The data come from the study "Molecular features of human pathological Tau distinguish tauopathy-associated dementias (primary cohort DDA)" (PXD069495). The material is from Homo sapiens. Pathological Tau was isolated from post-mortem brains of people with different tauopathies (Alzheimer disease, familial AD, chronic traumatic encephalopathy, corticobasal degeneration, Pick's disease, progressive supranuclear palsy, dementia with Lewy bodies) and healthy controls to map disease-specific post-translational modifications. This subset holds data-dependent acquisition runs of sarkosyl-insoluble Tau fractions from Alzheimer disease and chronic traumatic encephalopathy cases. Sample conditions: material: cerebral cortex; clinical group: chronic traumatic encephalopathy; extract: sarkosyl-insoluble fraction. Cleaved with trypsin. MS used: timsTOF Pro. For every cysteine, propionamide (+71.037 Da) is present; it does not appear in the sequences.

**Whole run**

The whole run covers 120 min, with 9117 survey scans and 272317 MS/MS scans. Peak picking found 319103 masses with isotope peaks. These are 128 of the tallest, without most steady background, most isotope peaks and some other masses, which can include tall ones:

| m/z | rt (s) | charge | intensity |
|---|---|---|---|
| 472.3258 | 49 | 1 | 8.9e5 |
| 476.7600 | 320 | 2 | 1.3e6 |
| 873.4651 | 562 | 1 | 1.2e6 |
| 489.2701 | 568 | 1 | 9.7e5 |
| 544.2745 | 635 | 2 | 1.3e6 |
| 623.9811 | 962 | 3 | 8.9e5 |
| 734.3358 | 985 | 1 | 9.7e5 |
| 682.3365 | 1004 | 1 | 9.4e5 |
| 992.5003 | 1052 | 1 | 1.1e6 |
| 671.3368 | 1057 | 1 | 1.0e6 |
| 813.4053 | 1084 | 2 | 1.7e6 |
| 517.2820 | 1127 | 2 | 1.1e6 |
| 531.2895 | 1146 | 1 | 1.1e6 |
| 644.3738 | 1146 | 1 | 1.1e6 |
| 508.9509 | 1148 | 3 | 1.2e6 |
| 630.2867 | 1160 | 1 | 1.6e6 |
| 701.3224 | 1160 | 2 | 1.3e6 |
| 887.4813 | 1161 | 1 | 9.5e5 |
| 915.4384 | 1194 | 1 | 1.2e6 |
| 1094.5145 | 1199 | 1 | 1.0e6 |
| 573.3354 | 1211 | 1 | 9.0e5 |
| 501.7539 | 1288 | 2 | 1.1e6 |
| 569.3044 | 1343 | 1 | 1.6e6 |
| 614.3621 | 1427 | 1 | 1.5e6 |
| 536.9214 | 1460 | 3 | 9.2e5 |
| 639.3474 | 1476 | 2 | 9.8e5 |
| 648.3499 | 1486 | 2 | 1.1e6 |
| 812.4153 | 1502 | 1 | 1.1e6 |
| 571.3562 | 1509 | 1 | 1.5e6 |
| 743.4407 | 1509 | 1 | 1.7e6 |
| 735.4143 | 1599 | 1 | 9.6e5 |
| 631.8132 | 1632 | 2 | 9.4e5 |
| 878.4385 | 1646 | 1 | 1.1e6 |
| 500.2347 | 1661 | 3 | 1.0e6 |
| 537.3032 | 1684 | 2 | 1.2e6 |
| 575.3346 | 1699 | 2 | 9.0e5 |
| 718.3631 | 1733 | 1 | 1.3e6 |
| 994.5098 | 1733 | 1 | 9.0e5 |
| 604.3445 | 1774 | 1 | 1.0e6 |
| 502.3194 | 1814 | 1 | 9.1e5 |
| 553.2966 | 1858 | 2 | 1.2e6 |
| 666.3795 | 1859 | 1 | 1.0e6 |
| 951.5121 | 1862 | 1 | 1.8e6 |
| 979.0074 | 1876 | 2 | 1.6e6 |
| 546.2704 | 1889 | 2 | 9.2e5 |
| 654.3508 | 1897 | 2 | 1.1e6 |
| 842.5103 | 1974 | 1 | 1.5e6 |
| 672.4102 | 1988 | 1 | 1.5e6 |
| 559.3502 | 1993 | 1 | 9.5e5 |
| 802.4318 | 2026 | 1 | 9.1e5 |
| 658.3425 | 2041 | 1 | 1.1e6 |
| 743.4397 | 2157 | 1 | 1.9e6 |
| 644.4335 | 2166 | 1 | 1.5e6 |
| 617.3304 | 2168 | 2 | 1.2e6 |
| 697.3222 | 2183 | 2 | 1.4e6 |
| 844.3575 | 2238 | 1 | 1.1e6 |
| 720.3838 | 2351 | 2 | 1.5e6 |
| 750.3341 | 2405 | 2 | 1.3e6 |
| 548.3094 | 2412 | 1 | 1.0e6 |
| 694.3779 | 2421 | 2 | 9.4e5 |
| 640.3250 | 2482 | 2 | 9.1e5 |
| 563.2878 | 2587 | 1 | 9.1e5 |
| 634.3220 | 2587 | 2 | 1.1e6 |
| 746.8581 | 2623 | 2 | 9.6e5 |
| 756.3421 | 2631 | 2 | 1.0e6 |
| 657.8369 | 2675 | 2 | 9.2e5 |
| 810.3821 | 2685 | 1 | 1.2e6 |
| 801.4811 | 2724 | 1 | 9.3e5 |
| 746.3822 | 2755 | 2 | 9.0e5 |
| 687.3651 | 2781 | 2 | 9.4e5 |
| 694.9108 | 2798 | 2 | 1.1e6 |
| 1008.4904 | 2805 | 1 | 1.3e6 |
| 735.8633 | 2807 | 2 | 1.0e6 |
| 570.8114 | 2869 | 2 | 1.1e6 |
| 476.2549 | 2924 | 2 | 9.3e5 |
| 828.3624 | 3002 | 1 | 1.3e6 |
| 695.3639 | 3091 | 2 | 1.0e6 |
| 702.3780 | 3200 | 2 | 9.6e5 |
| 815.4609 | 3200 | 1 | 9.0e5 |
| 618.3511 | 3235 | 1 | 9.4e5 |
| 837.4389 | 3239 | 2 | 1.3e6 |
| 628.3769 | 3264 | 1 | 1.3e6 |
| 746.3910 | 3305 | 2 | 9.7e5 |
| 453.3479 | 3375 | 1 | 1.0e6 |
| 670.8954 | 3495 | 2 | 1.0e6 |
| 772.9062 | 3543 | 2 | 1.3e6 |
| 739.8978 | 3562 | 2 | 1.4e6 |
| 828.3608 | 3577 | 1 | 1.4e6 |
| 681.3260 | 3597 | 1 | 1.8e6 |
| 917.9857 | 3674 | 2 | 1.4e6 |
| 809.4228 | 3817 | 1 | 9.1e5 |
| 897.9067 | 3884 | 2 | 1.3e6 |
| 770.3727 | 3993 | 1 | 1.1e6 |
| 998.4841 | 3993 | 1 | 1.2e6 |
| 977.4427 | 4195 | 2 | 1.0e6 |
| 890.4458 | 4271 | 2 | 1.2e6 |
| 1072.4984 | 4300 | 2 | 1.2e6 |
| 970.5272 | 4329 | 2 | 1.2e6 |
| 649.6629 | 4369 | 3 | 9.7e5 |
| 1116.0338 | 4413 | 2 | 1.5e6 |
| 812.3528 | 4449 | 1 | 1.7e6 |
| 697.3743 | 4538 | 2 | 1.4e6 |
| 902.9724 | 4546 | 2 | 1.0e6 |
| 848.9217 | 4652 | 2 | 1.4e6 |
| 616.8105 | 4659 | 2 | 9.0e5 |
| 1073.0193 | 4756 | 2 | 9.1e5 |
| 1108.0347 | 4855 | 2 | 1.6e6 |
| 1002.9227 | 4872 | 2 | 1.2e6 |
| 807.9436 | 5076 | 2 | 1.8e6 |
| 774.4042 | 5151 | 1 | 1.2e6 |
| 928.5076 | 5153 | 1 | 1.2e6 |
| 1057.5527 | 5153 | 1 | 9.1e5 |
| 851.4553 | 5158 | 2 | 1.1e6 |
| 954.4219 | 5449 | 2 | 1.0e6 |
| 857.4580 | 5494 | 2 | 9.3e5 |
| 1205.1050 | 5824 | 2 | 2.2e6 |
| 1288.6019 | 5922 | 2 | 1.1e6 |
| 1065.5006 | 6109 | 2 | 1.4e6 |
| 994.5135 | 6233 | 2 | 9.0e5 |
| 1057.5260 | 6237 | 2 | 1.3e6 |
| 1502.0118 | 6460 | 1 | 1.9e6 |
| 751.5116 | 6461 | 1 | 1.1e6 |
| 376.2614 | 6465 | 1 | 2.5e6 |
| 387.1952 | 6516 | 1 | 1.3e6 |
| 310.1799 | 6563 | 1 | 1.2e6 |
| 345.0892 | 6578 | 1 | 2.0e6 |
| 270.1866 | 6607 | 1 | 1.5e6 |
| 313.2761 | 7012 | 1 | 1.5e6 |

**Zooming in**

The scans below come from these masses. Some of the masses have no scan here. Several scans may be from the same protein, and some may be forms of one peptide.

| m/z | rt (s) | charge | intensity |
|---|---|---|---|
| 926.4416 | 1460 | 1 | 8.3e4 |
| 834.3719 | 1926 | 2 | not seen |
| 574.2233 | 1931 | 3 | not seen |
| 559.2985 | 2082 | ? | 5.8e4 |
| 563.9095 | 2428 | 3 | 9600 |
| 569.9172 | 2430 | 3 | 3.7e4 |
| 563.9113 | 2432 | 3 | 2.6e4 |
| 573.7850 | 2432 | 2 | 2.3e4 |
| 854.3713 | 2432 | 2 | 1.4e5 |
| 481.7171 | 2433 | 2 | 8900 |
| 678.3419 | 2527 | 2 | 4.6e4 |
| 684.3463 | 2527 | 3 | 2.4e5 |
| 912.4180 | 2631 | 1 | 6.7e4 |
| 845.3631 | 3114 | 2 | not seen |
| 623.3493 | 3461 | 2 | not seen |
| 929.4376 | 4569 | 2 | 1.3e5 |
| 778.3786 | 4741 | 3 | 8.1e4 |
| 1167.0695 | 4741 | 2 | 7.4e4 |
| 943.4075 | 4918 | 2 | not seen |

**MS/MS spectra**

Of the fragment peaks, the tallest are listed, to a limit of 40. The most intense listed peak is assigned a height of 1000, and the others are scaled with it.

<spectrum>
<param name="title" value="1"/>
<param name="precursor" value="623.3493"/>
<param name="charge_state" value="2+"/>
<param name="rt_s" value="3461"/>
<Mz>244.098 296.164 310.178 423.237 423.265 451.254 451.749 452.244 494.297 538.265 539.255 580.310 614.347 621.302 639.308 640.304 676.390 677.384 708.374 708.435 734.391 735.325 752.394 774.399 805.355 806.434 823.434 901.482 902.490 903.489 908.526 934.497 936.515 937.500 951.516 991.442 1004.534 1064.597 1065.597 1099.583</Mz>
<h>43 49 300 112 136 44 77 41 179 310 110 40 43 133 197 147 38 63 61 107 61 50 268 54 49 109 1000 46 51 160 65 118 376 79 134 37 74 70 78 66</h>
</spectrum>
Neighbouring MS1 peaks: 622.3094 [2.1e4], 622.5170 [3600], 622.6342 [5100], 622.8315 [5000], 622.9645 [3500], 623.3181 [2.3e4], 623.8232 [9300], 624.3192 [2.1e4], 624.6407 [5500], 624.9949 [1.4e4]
Peptide candidates: no reliable match

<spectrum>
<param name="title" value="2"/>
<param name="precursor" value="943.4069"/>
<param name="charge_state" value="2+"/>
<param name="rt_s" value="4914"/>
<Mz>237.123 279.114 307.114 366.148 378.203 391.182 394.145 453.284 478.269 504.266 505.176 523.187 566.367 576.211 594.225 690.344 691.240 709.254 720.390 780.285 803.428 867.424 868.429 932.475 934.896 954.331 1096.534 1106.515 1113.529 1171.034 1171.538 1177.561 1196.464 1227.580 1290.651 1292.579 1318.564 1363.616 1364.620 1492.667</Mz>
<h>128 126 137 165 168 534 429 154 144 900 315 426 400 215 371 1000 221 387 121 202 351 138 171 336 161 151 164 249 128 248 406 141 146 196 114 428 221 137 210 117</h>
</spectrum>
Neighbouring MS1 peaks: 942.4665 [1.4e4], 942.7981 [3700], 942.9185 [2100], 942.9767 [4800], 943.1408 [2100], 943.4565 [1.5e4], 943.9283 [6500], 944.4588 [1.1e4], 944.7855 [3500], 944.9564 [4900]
Peptide candidates: {"(fo)-MFSEADACELWIDEK": "very likely"}
Labelled peaks: 279.11 (a2); 307.11 (b2); 366.15 (a3); 391.18 (y3); 394.15 (b3); 504.27 (y4); 505.18 (b4-H2O); 523.19 (b4); 576.21 (b5-H2O); 594.23 (b5); 690.34 (y5); 691.24 (b6-H2O); 709.25 (b6); 780.29 (b7); 803.43 (y6); 932.48 (y7); 934.90 (precursor-NH3 2+); 954.33 (b8); 1106.52 (y8); 1177.56 (y9); 1196.46 (b10); 1292.58 (y10); 1363.62 (y11); 1364.62 (y11 isotope); 1492.67 (y12)

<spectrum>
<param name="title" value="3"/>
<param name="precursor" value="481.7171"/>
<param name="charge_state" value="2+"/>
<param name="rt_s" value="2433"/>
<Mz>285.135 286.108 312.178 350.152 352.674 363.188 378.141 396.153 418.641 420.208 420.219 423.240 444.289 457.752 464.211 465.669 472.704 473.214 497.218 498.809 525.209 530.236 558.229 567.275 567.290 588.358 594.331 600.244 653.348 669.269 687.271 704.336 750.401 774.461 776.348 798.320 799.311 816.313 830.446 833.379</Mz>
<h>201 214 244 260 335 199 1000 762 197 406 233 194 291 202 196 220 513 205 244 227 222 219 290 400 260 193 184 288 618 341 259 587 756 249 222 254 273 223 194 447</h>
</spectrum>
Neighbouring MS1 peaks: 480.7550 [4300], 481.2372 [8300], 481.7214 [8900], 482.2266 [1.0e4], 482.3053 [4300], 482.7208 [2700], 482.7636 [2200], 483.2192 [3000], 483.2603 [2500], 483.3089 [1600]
Peptide candidates: {"EEHFGSEK": "near certain"}
Labelled peaks: 285.14 (int HF); 352.67 (y6 2+); 363.19 (y3); 378.14 (b3-H2O); 396.15 (b3); 420.21 (y4); 472.70 (precursor-H2O 2+); 525.21 (b4-H2O); 567.28 (y5); 600.24 (b5); 669.27 (b6-H2O); 687.27 (b6); 704.34 (y6); 798.32 (b7-H2O); 816.31 (b7); 833.38 (y7)

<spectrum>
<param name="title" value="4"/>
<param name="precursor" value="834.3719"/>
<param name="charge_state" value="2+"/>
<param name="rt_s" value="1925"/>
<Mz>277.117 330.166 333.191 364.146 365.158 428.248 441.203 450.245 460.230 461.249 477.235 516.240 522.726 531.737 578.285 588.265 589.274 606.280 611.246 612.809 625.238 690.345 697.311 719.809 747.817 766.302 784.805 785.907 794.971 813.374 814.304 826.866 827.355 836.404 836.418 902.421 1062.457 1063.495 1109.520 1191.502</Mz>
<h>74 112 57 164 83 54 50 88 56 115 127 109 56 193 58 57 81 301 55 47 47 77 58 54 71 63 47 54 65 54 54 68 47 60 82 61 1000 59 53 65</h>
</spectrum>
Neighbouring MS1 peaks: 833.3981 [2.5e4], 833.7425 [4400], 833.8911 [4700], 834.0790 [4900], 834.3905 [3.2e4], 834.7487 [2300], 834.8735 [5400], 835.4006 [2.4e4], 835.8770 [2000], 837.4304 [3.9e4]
Peptide candidates: {"FESLEPEM(ox)NNQASR": "very likely"}
Labelled peaks: 277.12 (b2); 330.17 (int ESL); 333.19 (y3); 364.15 (b3); 461.25 (y4); 477.24 (b4); 522.73 (y9-H2O 2+); 531.74 (y9 2+); 578.29 (a5); 588.27 (b5-H2O); 606.28 (b5); 1062.46 (y9); 1191.50 (y10)

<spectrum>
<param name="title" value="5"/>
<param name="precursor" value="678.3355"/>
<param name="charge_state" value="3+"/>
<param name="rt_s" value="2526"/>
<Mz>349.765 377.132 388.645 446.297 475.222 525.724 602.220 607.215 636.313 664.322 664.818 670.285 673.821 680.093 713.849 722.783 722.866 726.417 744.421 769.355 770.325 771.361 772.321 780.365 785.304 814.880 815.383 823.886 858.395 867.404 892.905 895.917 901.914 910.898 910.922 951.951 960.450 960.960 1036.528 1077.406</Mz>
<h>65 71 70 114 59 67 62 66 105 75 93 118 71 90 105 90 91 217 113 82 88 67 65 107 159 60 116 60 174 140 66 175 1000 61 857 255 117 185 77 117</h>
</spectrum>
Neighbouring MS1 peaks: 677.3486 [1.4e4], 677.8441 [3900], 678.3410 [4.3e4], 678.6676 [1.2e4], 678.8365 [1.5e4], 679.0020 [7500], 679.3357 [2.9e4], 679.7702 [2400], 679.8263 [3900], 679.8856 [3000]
Peptide candidates: {"IVSSSDVGHDEYST(-h2o)QSLVK": "toss-up", "IVSSSDVGHDEYS(-h2o)TQSLVK": "long shot"}
These differ only in where the modification sits.
Labelled peaks (top candidate): 377.13 (int SSSD); 446.30 (y4); 664.32 (y12-H2O 2+); 664.82 (y12-NH3 2+); 713.85 (y13-H2O 2+); 722.87 (y13 2+); 726.42 (y7-H2O); 744.42 (y7); 771.36 (y14-H2O 2+); 780.37 (y14 2+); 814.88 (y15-H2O 2+); 815.38 (y15-NH3 2+); 823.89 (y15 2+); 858.40 (y16-H2O 2+); 867.40 (y16 2+); 901.91 (y17-H2O 2+); 910.92 (y17 2+); 951.95 (y18-NH3 2+); 960.45 (y18 2+); 1036.53 (y9)

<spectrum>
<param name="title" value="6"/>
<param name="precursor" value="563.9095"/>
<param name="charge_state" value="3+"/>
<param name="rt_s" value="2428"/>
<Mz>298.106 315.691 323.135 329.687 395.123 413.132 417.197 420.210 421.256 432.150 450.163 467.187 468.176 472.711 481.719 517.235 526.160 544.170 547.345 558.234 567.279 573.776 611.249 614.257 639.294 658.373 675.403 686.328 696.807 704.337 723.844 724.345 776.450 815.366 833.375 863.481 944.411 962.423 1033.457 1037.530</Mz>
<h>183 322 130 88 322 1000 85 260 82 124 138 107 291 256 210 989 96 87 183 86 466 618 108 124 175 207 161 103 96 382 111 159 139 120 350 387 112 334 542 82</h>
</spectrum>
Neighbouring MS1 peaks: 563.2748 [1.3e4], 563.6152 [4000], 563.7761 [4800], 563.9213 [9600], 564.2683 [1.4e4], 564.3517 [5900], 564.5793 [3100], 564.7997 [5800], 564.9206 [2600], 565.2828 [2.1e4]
Relative to scan 3, this peptide measures about 727.29 Da heavier. Shared peaks include that scan's y4, y5, y6 and y7.
Peptide candidates: {"(pyro)-EGEDMIAEEHFGSEK": "likely"}
Labelled peaks: 298.11 (b3); 395.12 (b4-H2O); 413.13 (b4); 417.20 (y7 2+); 420.21 (y4); 467.19 (int AEEH); 472.71 (y8-H2O 2+); 481.72 (y8 2+); 517.24 (y9 2+); 526.16 (b5-H2O); 544.17 (b5); 558.23 (precursor-NH3 3+); 567.28 (y5); 573.78 (y10 2+); 639.29 (y11 2+); 686.33 (y6-H2O); 696.81 (y12 2+); 704.34 (y6); 815.37 (y7-H2O); 833.38 (y7); 944.41 (y8-H2O); 962.42 (y8); 1033.46 (y9)

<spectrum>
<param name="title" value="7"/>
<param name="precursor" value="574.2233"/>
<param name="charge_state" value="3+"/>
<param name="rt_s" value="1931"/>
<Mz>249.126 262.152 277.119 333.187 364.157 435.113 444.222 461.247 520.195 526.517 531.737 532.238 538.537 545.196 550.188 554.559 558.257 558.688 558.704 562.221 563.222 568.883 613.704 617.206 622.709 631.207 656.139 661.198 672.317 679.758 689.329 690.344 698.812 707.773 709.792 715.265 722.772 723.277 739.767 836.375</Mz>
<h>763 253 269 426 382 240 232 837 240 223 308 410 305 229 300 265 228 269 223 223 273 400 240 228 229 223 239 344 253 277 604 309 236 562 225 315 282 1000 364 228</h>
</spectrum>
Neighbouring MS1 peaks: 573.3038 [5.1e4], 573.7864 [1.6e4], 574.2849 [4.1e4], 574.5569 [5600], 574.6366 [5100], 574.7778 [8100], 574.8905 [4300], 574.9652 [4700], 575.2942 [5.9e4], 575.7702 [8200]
Against scan 4, this peptide measures about 52.92 Da heavier. Recurring here: that scan's b2, y3, y4 and y9 2+.
Peptide candidates: {"FESLEPEM(ox)NNQASR, carrying an iron(III) ion in place of three protons (+52.911 Da) at an undetermined site": "very likely"}
Labelled peaks: 249.13 (a2); 262.15 (y2); 277.12 (b2); 333.19 (y3); 364.16 (b3); 444.22 (y4-NH3); 461.25 (y4); 531.74 (y9 2+); 558.26 (y5-NH3); 613.70 (y10-H2O 2+); 622.71 (y10 2+); 672.32 (y6-NH3); 689.33 (y6); 722.77 (y12 2+); 836.38 (y7)

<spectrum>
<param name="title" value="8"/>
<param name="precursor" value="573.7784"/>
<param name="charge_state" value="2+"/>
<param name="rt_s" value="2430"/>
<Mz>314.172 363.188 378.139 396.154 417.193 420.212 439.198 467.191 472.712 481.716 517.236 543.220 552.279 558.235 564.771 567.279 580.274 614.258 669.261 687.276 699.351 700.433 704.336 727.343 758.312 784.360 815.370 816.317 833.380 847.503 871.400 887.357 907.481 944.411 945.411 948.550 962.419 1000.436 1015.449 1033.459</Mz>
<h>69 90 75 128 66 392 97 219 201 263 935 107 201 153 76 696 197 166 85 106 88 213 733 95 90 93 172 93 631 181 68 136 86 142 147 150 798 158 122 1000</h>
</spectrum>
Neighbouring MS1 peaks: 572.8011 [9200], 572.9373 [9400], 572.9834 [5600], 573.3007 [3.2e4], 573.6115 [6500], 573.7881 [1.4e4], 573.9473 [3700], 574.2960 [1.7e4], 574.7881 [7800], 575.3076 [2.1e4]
Relative to scan 3, this peptide measures about 184.12 Da heavier. Recurring here: that scan's y3, y4, y5, y6 and y7. Moved by the same mass: that scan's b3 to 580.27 (b5 here), b5 to 784.36 (b7 here), b6 to 871.40 (b8 here), b7 to 1000.44 (b9 here).
Peptide candidates: {"IAEEHFGSEK": "near certain"}
Labelled peaks: 314.17 (b3); 363.19 (y3); 378.14 (int EEH-H2O); 396.15 (int EEH); 417.19 (y7 2+); 420.21 (y4); 467.19 (int AEEH); 472.71 (y8-H2O 2+); 481.72 (y8 2+); 517.24 (y9 2+); 543.22 (int EEHF); 552.28 (a5); 564.77 (precursor-H2O 2+); 567.28 (y5); 580.27 (b5); 699.35 (a6); 704.34 (y6); 727.34 (b6); 784.36 (b7); 815.37 (y7-H2O); 833.38 (y7); 871.40 (b8); 944.41 (y8-H2O); 945.41 (y8-NH3); 962.42 (y8); 1000.44 (b9); 1015.45 (y9-H2O); 1033.46 (y9)

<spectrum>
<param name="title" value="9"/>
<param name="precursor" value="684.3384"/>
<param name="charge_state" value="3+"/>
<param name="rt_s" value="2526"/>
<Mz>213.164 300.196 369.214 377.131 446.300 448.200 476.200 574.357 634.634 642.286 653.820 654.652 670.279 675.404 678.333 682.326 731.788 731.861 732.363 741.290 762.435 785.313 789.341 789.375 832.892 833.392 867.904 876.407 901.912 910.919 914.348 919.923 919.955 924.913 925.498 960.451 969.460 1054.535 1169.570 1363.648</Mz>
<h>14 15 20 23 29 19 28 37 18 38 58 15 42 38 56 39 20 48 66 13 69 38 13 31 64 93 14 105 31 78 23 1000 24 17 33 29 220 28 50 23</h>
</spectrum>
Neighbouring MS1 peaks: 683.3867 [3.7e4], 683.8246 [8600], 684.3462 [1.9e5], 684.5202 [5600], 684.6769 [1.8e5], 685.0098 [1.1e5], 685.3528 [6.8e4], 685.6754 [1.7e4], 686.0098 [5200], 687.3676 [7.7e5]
Peptide candidates: {"IVSSSDVGHDEYSTQSLVK": "near certain"}
Labelled peaks: 300.20 (b3); 369.21 (b4-H2O); 377.13 (int SSSD); 446.30 (y4); 574.36 (y5); 653.82 (y11 2+); 675.40 (y6); 678.33 (precursor-H2O 3+); 682.33 (y12 2+); 731.86 (y13 2+); 732.36 (y13 2+ isotope); 762.44 (y7); 789.38 (y14 2+); 832.89 (y15 2+); 833.39 (y15 2+ isotope); 876.41 (y16 2+); 910.92 (y17-H2O 2+); 919.92 (y17 2+); 925.50 (y8); 960.45 (y18-H2O 2+); 969.46 (y18 2+); 1054.54 (y9); 1169.57 (y10); 1363.65 (y12)

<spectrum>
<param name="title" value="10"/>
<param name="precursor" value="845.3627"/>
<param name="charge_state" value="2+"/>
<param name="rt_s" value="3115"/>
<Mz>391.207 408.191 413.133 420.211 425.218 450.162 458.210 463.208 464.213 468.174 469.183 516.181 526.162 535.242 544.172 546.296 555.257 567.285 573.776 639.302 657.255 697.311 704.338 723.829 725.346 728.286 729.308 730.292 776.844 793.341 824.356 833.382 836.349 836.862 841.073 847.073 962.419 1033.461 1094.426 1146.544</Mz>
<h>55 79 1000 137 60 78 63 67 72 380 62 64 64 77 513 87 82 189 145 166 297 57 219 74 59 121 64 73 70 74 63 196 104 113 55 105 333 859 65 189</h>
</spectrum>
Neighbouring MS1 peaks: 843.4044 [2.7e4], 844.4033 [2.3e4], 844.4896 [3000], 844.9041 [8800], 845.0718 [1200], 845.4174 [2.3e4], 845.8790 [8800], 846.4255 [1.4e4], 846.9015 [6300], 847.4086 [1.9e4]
Compared with scan 8, this peptide measures about 543.17 Da heavier. Recurring here: that scan's y4, y5, y6, y7, y8 and y9.
Peptide candidates: {"(pyro)-EGEDMIAEEHFGSEK": "likely"}
Labelled peaks: 408.19 (y7-H2O 2+); 413.13 (b4); 420.21 (y4); 516.18 (a5); 526.16 (b5-H2O); 544.17 (b5); 567.29 (y5); 573.78 (y10 2+); 639.30 (y11 2+); 657.26 (b6); 704.34 (y6); 728.29 (b7); 833.38 (y7); 836.35 (precursor-H2O 2+); 962.42 (y8); 1033.46 (y9); 1146.54 (y10)

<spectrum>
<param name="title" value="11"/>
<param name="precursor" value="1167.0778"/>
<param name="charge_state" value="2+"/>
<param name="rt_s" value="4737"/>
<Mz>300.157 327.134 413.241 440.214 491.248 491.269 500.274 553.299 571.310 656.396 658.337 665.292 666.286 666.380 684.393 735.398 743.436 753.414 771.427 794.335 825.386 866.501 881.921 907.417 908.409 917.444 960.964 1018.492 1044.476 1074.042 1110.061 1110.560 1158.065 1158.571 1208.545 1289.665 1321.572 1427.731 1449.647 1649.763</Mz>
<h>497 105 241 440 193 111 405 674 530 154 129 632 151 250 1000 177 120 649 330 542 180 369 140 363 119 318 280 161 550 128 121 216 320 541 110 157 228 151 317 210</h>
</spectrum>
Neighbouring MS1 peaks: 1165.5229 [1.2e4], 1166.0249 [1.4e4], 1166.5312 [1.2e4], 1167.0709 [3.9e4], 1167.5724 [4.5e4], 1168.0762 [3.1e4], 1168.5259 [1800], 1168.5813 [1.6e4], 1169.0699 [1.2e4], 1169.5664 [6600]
Peptide candidates: {"DALLSALSIQNYHLECNETK": "near certain"}
Labelled peaks: 300.16 (b3); 413.24 (b4); 491.25 (y4); 500.27 (b5); 553.30 (b6-H2O); 571.31 (b6); 656.40 (a7); 665.29 (y5); 666.38 (b7-H2O); 684.39 (b7); 743.44 (a8); 753.41 (b8-H2O); 771.43 (b8); 794.34 (y6); 825.39 (y13 2+); 866.50 (b9-H2O); 881.92 (y14 2+); 907.42 (y7); 917.44 (y15 2+); 960.96 (y16 2+); 1044.48 (y8); 1074.04 (y18 2+); 1158.07 (precursor-H2O 2+); 1158.57 (precursor-NH3 2+); 1289.67 (b12); 1321.57 (y10); 1449.65 (y11); 1649.76 (y13)

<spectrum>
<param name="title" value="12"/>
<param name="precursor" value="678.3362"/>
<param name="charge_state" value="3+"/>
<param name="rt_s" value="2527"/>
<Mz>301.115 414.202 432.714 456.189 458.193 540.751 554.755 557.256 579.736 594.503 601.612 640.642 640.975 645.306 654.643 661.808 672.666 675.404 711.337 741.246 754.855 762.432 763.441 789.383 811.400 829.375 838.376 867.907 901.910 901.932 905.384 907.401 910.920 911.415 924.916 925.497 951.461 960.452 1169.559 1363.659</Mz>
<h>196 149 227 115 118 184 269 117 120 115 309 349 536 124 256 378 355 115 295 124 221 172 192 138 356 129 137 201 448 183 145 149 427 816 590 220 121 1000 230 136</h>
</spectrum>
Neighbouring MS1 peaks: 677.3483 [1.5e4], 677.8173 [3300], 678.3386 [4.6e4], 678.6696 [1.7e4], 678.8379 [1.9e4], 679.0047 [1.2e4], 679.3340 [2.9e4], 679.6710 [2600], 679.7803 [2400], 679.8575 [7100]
Peptide candidates: {"IVSS(-h2o)SDVGHDEYSTQSLVK": "long shot", "IVS(-h2o)SSDVGHDEYSTQSLVK": "long shot", "IVSSS(-h2o)DVGHDEYSTQSLVK": "long shot"}
These differ only in where the modification sits.
Labelled peaks (top candidate): 432.71 (b9 2+); 554.76 (b11 2+); 640.64 (y18 3+); 640.98 (y18 3+ isotope); 645.31 (y11-NH3 2+); 672.67 (precursor-NH3 3+); 675.40 (y6); 762.43 (y7); 789.38 (y14 2+); 901.91 (y17-H2O 2+); 910.92 (y17 2+); 911.42 (y17 2+ isotope); 925.50 (y8); 951.46 (y18-H2O 2+); 960.45 (y18 2+); 1169.56 (y10); 1363.66 (y12)

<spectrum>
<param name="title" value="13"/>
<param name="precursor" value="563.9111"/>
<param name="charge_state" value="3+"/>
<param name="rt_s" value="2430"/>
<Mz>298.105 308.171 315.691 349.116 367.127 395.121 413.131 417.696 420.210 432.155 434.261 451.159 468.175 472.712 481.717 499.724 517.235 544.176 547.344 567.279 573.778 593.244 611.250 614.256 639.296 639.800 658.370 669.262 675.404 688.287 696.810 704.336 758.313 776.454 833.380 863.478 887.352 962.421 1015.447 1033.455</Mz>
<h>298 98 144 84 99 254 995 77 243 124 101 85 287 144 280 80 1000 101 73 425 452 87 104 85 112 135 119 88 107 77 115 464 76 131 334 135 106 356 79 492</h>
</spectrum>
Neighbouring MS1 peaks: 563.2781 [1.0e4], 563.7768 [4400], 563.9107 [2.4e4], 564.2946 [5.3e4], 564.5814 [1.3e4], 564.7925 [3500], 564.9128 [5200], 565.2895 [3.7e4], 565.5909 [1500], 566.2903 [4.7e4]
Compared with scan 8, the neutral mass is about 543.17 Da heavier. The two peak together, so the shorter may have broken off the longer in the ion source. Recurring here: that scan's y4, y5, y6, y7, y8, y8 2+, y9 and y9 2+.
Peptide candidates: {"(pyro)-EGEDMIAEEHFGSEK": "likely"}
Labelled peaks: 298.11 (b3); 395.12 (b4-H2O); 413.13 (b4); 420.21 (y4); 472.71 (y8-H2O 2+); 481.72 (y8 2+); 517.24 (y9 2+); 544.18 (b5); 567.28 (y5); 573.78 (y10 2+); 639.30 (y11 2+); 639.80 (y11 2+ isotope); 688.29 (y12-NH3 2+); 696.81 (y12 2+); 704.34 (y6); 833.38 (y7); 962.42 (y8); 1015.45 (y9-H2O); 1033.46 (y9)

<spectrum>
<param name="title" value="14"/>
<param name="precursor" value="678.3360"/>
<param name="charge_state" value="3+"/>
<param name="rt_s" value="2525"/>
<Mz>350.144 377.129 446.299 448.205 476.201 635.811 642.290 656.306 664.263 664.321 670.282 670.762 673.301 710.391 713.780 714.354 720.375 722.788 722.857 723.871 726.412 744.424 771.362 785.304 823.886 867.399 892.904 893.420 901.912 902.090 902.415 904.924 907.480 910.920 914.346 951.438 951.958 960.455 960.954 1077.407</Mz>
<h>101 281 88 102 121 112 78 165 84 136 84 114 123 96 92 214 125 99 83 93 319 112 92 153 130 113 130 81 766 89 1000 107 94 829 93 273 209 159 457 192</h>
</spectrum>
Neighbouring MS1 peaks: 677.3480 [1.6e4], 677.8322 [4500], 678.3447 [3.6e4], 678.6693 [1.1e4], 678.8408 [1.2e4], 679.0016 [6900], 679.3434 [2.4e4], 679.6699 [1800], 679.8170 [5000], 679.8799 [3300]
Peptide candidates: {"IVSSSDVGHDEYST(-h2o)QSLVK": "long shot", "IVSSSDVGHDEYS(-h2o)TQSLVK": "long shot"}
These differ only in where the modification sits.
Labelled peaks (top candidate): 377.13 (int SSSD); 446.30 (y4); 635.81 (y11-H2O 2+); 664.32 (y12-H2O 2+); 714.35 (y13-NH3 2+); 722.86 (y13 2+); 726.41 (y7-H2O); 744.42 (y7); 771.36 (y14-H2O 2+); 823.89 (y15 2+); 867.40 (y16 2+); 901.91 (y17-H2O 2+); 902.42 (y17-NH3 2+); 907.48 (y8); 910.92 (y17 2+); 951.44 (y18-H2O 2+); 960.46 (y18 2+)

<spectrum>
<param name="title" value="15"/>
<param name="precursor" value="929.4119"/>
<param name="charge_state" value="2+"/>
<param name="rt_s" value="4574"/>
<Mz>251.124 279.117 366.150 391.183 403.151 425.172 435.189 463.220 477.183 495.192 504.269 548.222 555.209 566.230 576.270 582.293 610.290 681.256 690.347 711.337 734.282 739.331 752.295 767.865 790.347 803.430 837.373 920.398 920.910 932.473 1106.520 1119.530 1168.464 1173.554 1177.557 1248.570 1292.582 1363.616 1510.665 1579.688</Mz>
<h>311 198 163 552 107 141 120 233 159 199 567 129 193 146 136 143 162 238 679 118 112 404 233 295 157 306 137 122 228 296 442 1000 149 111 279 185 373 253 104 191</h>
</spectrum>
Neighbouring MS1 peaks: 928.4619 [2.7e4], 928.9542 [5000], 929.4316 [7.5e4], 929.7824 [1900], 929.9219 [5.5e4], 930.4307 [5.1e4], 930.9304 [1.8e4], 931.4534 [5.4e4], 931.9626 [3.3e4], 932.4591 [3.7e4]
Against scan 2, this peptide measures about 27.99 Da lighter. Shared peaks include scan 2's y4, y5, y6, y7, y8, y9, y10 and y11. Shifted by that mass: scan 2's b2 to 279.12, b3 to 366.15, b4 to 495.19, b5 to 566.23, b6 to 681.26.
Peptide candidates: {"MFSEADACELWIDEK": "near certain"}
Labelled peaks: 251.12 (a2); 279.12 (b2); 366.15 (b3); 391.18 (y3); 435.19 (int FSEA); 477.18 (b4-H2O); 495.19 (b4); 504.27 (y4); 548.22 (b5-H2O); 566.23 (b5); 681.26 (b6); 690.35 (y5); 734.28 (b7-H2O); 752.30 (b7); 790.35 (y13 2+); 803.43 (y6); 920.40 (precursor-H2O 2+); 932.47 (y7); 1106.52 (y8); 1168.46 (b10); 1177.56 (y9); 1292.58 (y10); 1363.62 (y11); 1579.69 (y13)
Likely interfering peptide: ALYDFEPENEGELGFK, charge 2, m/z 929.43; its peaks: 463.22 (b4); 610.29 (b5); 739.33 (b6); 1119.53 (y10); 1248.57 (y11); 1510.67 (y13)

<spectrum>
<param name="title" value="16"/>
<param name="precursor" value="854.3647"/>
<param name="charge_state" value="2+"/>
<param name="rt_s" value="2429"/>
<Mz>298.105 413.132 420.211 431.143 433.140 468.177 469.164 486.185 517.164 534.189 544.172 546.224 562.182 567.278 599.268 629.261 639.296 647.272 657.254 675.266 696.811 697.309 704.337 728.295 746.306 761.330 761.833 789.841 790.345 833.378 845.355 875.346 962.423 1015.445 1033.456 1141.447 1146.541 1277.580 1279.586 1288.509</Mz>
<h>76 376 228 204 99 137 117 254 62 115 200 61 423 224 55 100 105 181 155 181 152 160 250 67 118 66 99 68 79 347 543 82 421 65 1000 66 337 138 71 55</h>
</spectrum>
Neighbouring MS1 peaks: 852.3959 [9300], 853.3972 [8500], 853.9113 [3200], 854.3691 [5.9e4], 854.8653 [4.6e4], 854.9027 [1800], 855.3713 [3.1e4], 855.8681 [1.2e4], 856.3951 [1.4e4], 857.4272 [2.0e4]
Relative to scan 8, this peptide measures about 561.17 Da heavier. The two peak together, so the shorter may have broken off the longer in the ion source. Recurring here: that scan's y4, y5, y6, y7, y8 and y9. Shifted by that mass: scan 8's b3 to 875.35 (b8 here), b5 to 1141.45 (b10 here), b6 to 1288.51 (b11 here).
Peptide candidates: {"EGEDMIAEEHFGSEK": "near certain"}
Labelled peaks: 298.11 (b3-H2O); 413.13 (b4-H2O); 420.21 (y4); 431.14 (b4); 433.14 (int GEDM); 534.19 (a5); 544.17 (b5-H2O); 562.18 (b5); 567.28 (y5); 639.30 (y11 2+); 647.27 (a6); 657.25 (b6-H2O); 675.27 (b6); 696.81 (y12 2+); 697.31 (y12 2+ isotope); 704.34 (y6); 728.30 (b7-H2O); 746.31 (b7); 761.33 (y13 2+); 761.83 (y13 2+ isotope); 789.84 (y14 2+); 790.35 (y14 2+ isotope); 833.38 (y7); 845.36 (precursor-H2O 2+); 875.35 (b8); 962.42 (y8); 1015.45 (y9-H2O); 1033.46 (y9); 1141.45 (b10); 1146.54 (y10); 1277.58 (y11); 1288.51 (b11)

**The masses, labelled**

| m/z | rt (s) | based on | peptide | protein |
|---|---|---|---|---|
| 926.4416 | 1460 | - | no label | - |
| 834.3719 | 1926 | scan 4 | FESLEPEM(ox)NNQASR | SPTBN1 |
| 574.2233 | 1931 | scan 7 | FESLEPEM(ox)NNQASR plus an iron(III) ion in place of three protons (+52.911 Da), site not determined | SPTBN1 |
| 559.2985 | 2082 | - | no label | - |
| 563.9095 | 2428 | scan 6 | (pyro)-EGEDMIAEEHFGSEK (uncertain) | SPTBN1, if the peptide is right |
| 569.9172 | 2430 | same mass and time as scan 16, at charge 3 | EGEDMIAEEHFGSEK | SPTBN1 |
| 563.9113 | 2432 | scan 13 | (pyro)-EGEDMIAEEHFGSEK (uncertain) | SPTBN1, if the peptide is right |
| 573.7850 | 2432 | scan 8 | IAEEHFGSEK | SPTBN1 |
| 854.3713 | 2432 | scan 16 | EGEDMIAEEHFGSEK | SPTBN1 |
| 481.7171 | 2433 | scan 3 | EEHFGSEK | SPTBN1 |
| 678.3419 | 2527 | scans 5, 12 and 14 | IVSSSDVGHDEYST(-h2o)QSLVK (site uncertain) | SPTBN1 |
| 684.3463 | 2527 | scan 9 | IVSSSDVGHDEYSTQSLVK | SPTBN1 |
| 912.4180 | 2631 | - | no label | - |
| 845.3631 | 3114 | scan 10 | (pyro)-EGEDMIAEEHFGSEK (uncertain) | SPTBN1, if the peptide is right |
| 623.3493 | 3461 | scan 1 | no label | - |
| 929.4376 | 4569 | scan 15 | MFSEADACELWIDEK | SPTBN1 |
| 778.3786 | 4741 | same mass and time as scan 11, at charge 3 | DALLSALSIQNYHLECNETK | SPTBN1 |
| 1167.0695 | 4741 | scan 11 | DALLSALSIQNYHLECNETK | SPTBN1 |
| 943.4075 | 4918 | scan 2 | (fo)-MFSEADACELWIDEK | SPTBN1 |

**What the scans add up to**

- Scans 2, 3, 4, 5, 7, 8, 9, 11, 15 and 16: 7 peptides of Spectrin beta chain, non-erythrocytic 1 (SPTBN1, Q01082). These scans cover residues 700-714, 766-784, 854-868, 891-904 and 949-968 of its 2364 residues. Scans 6, 10, 12, 13 and 14 may belong here too.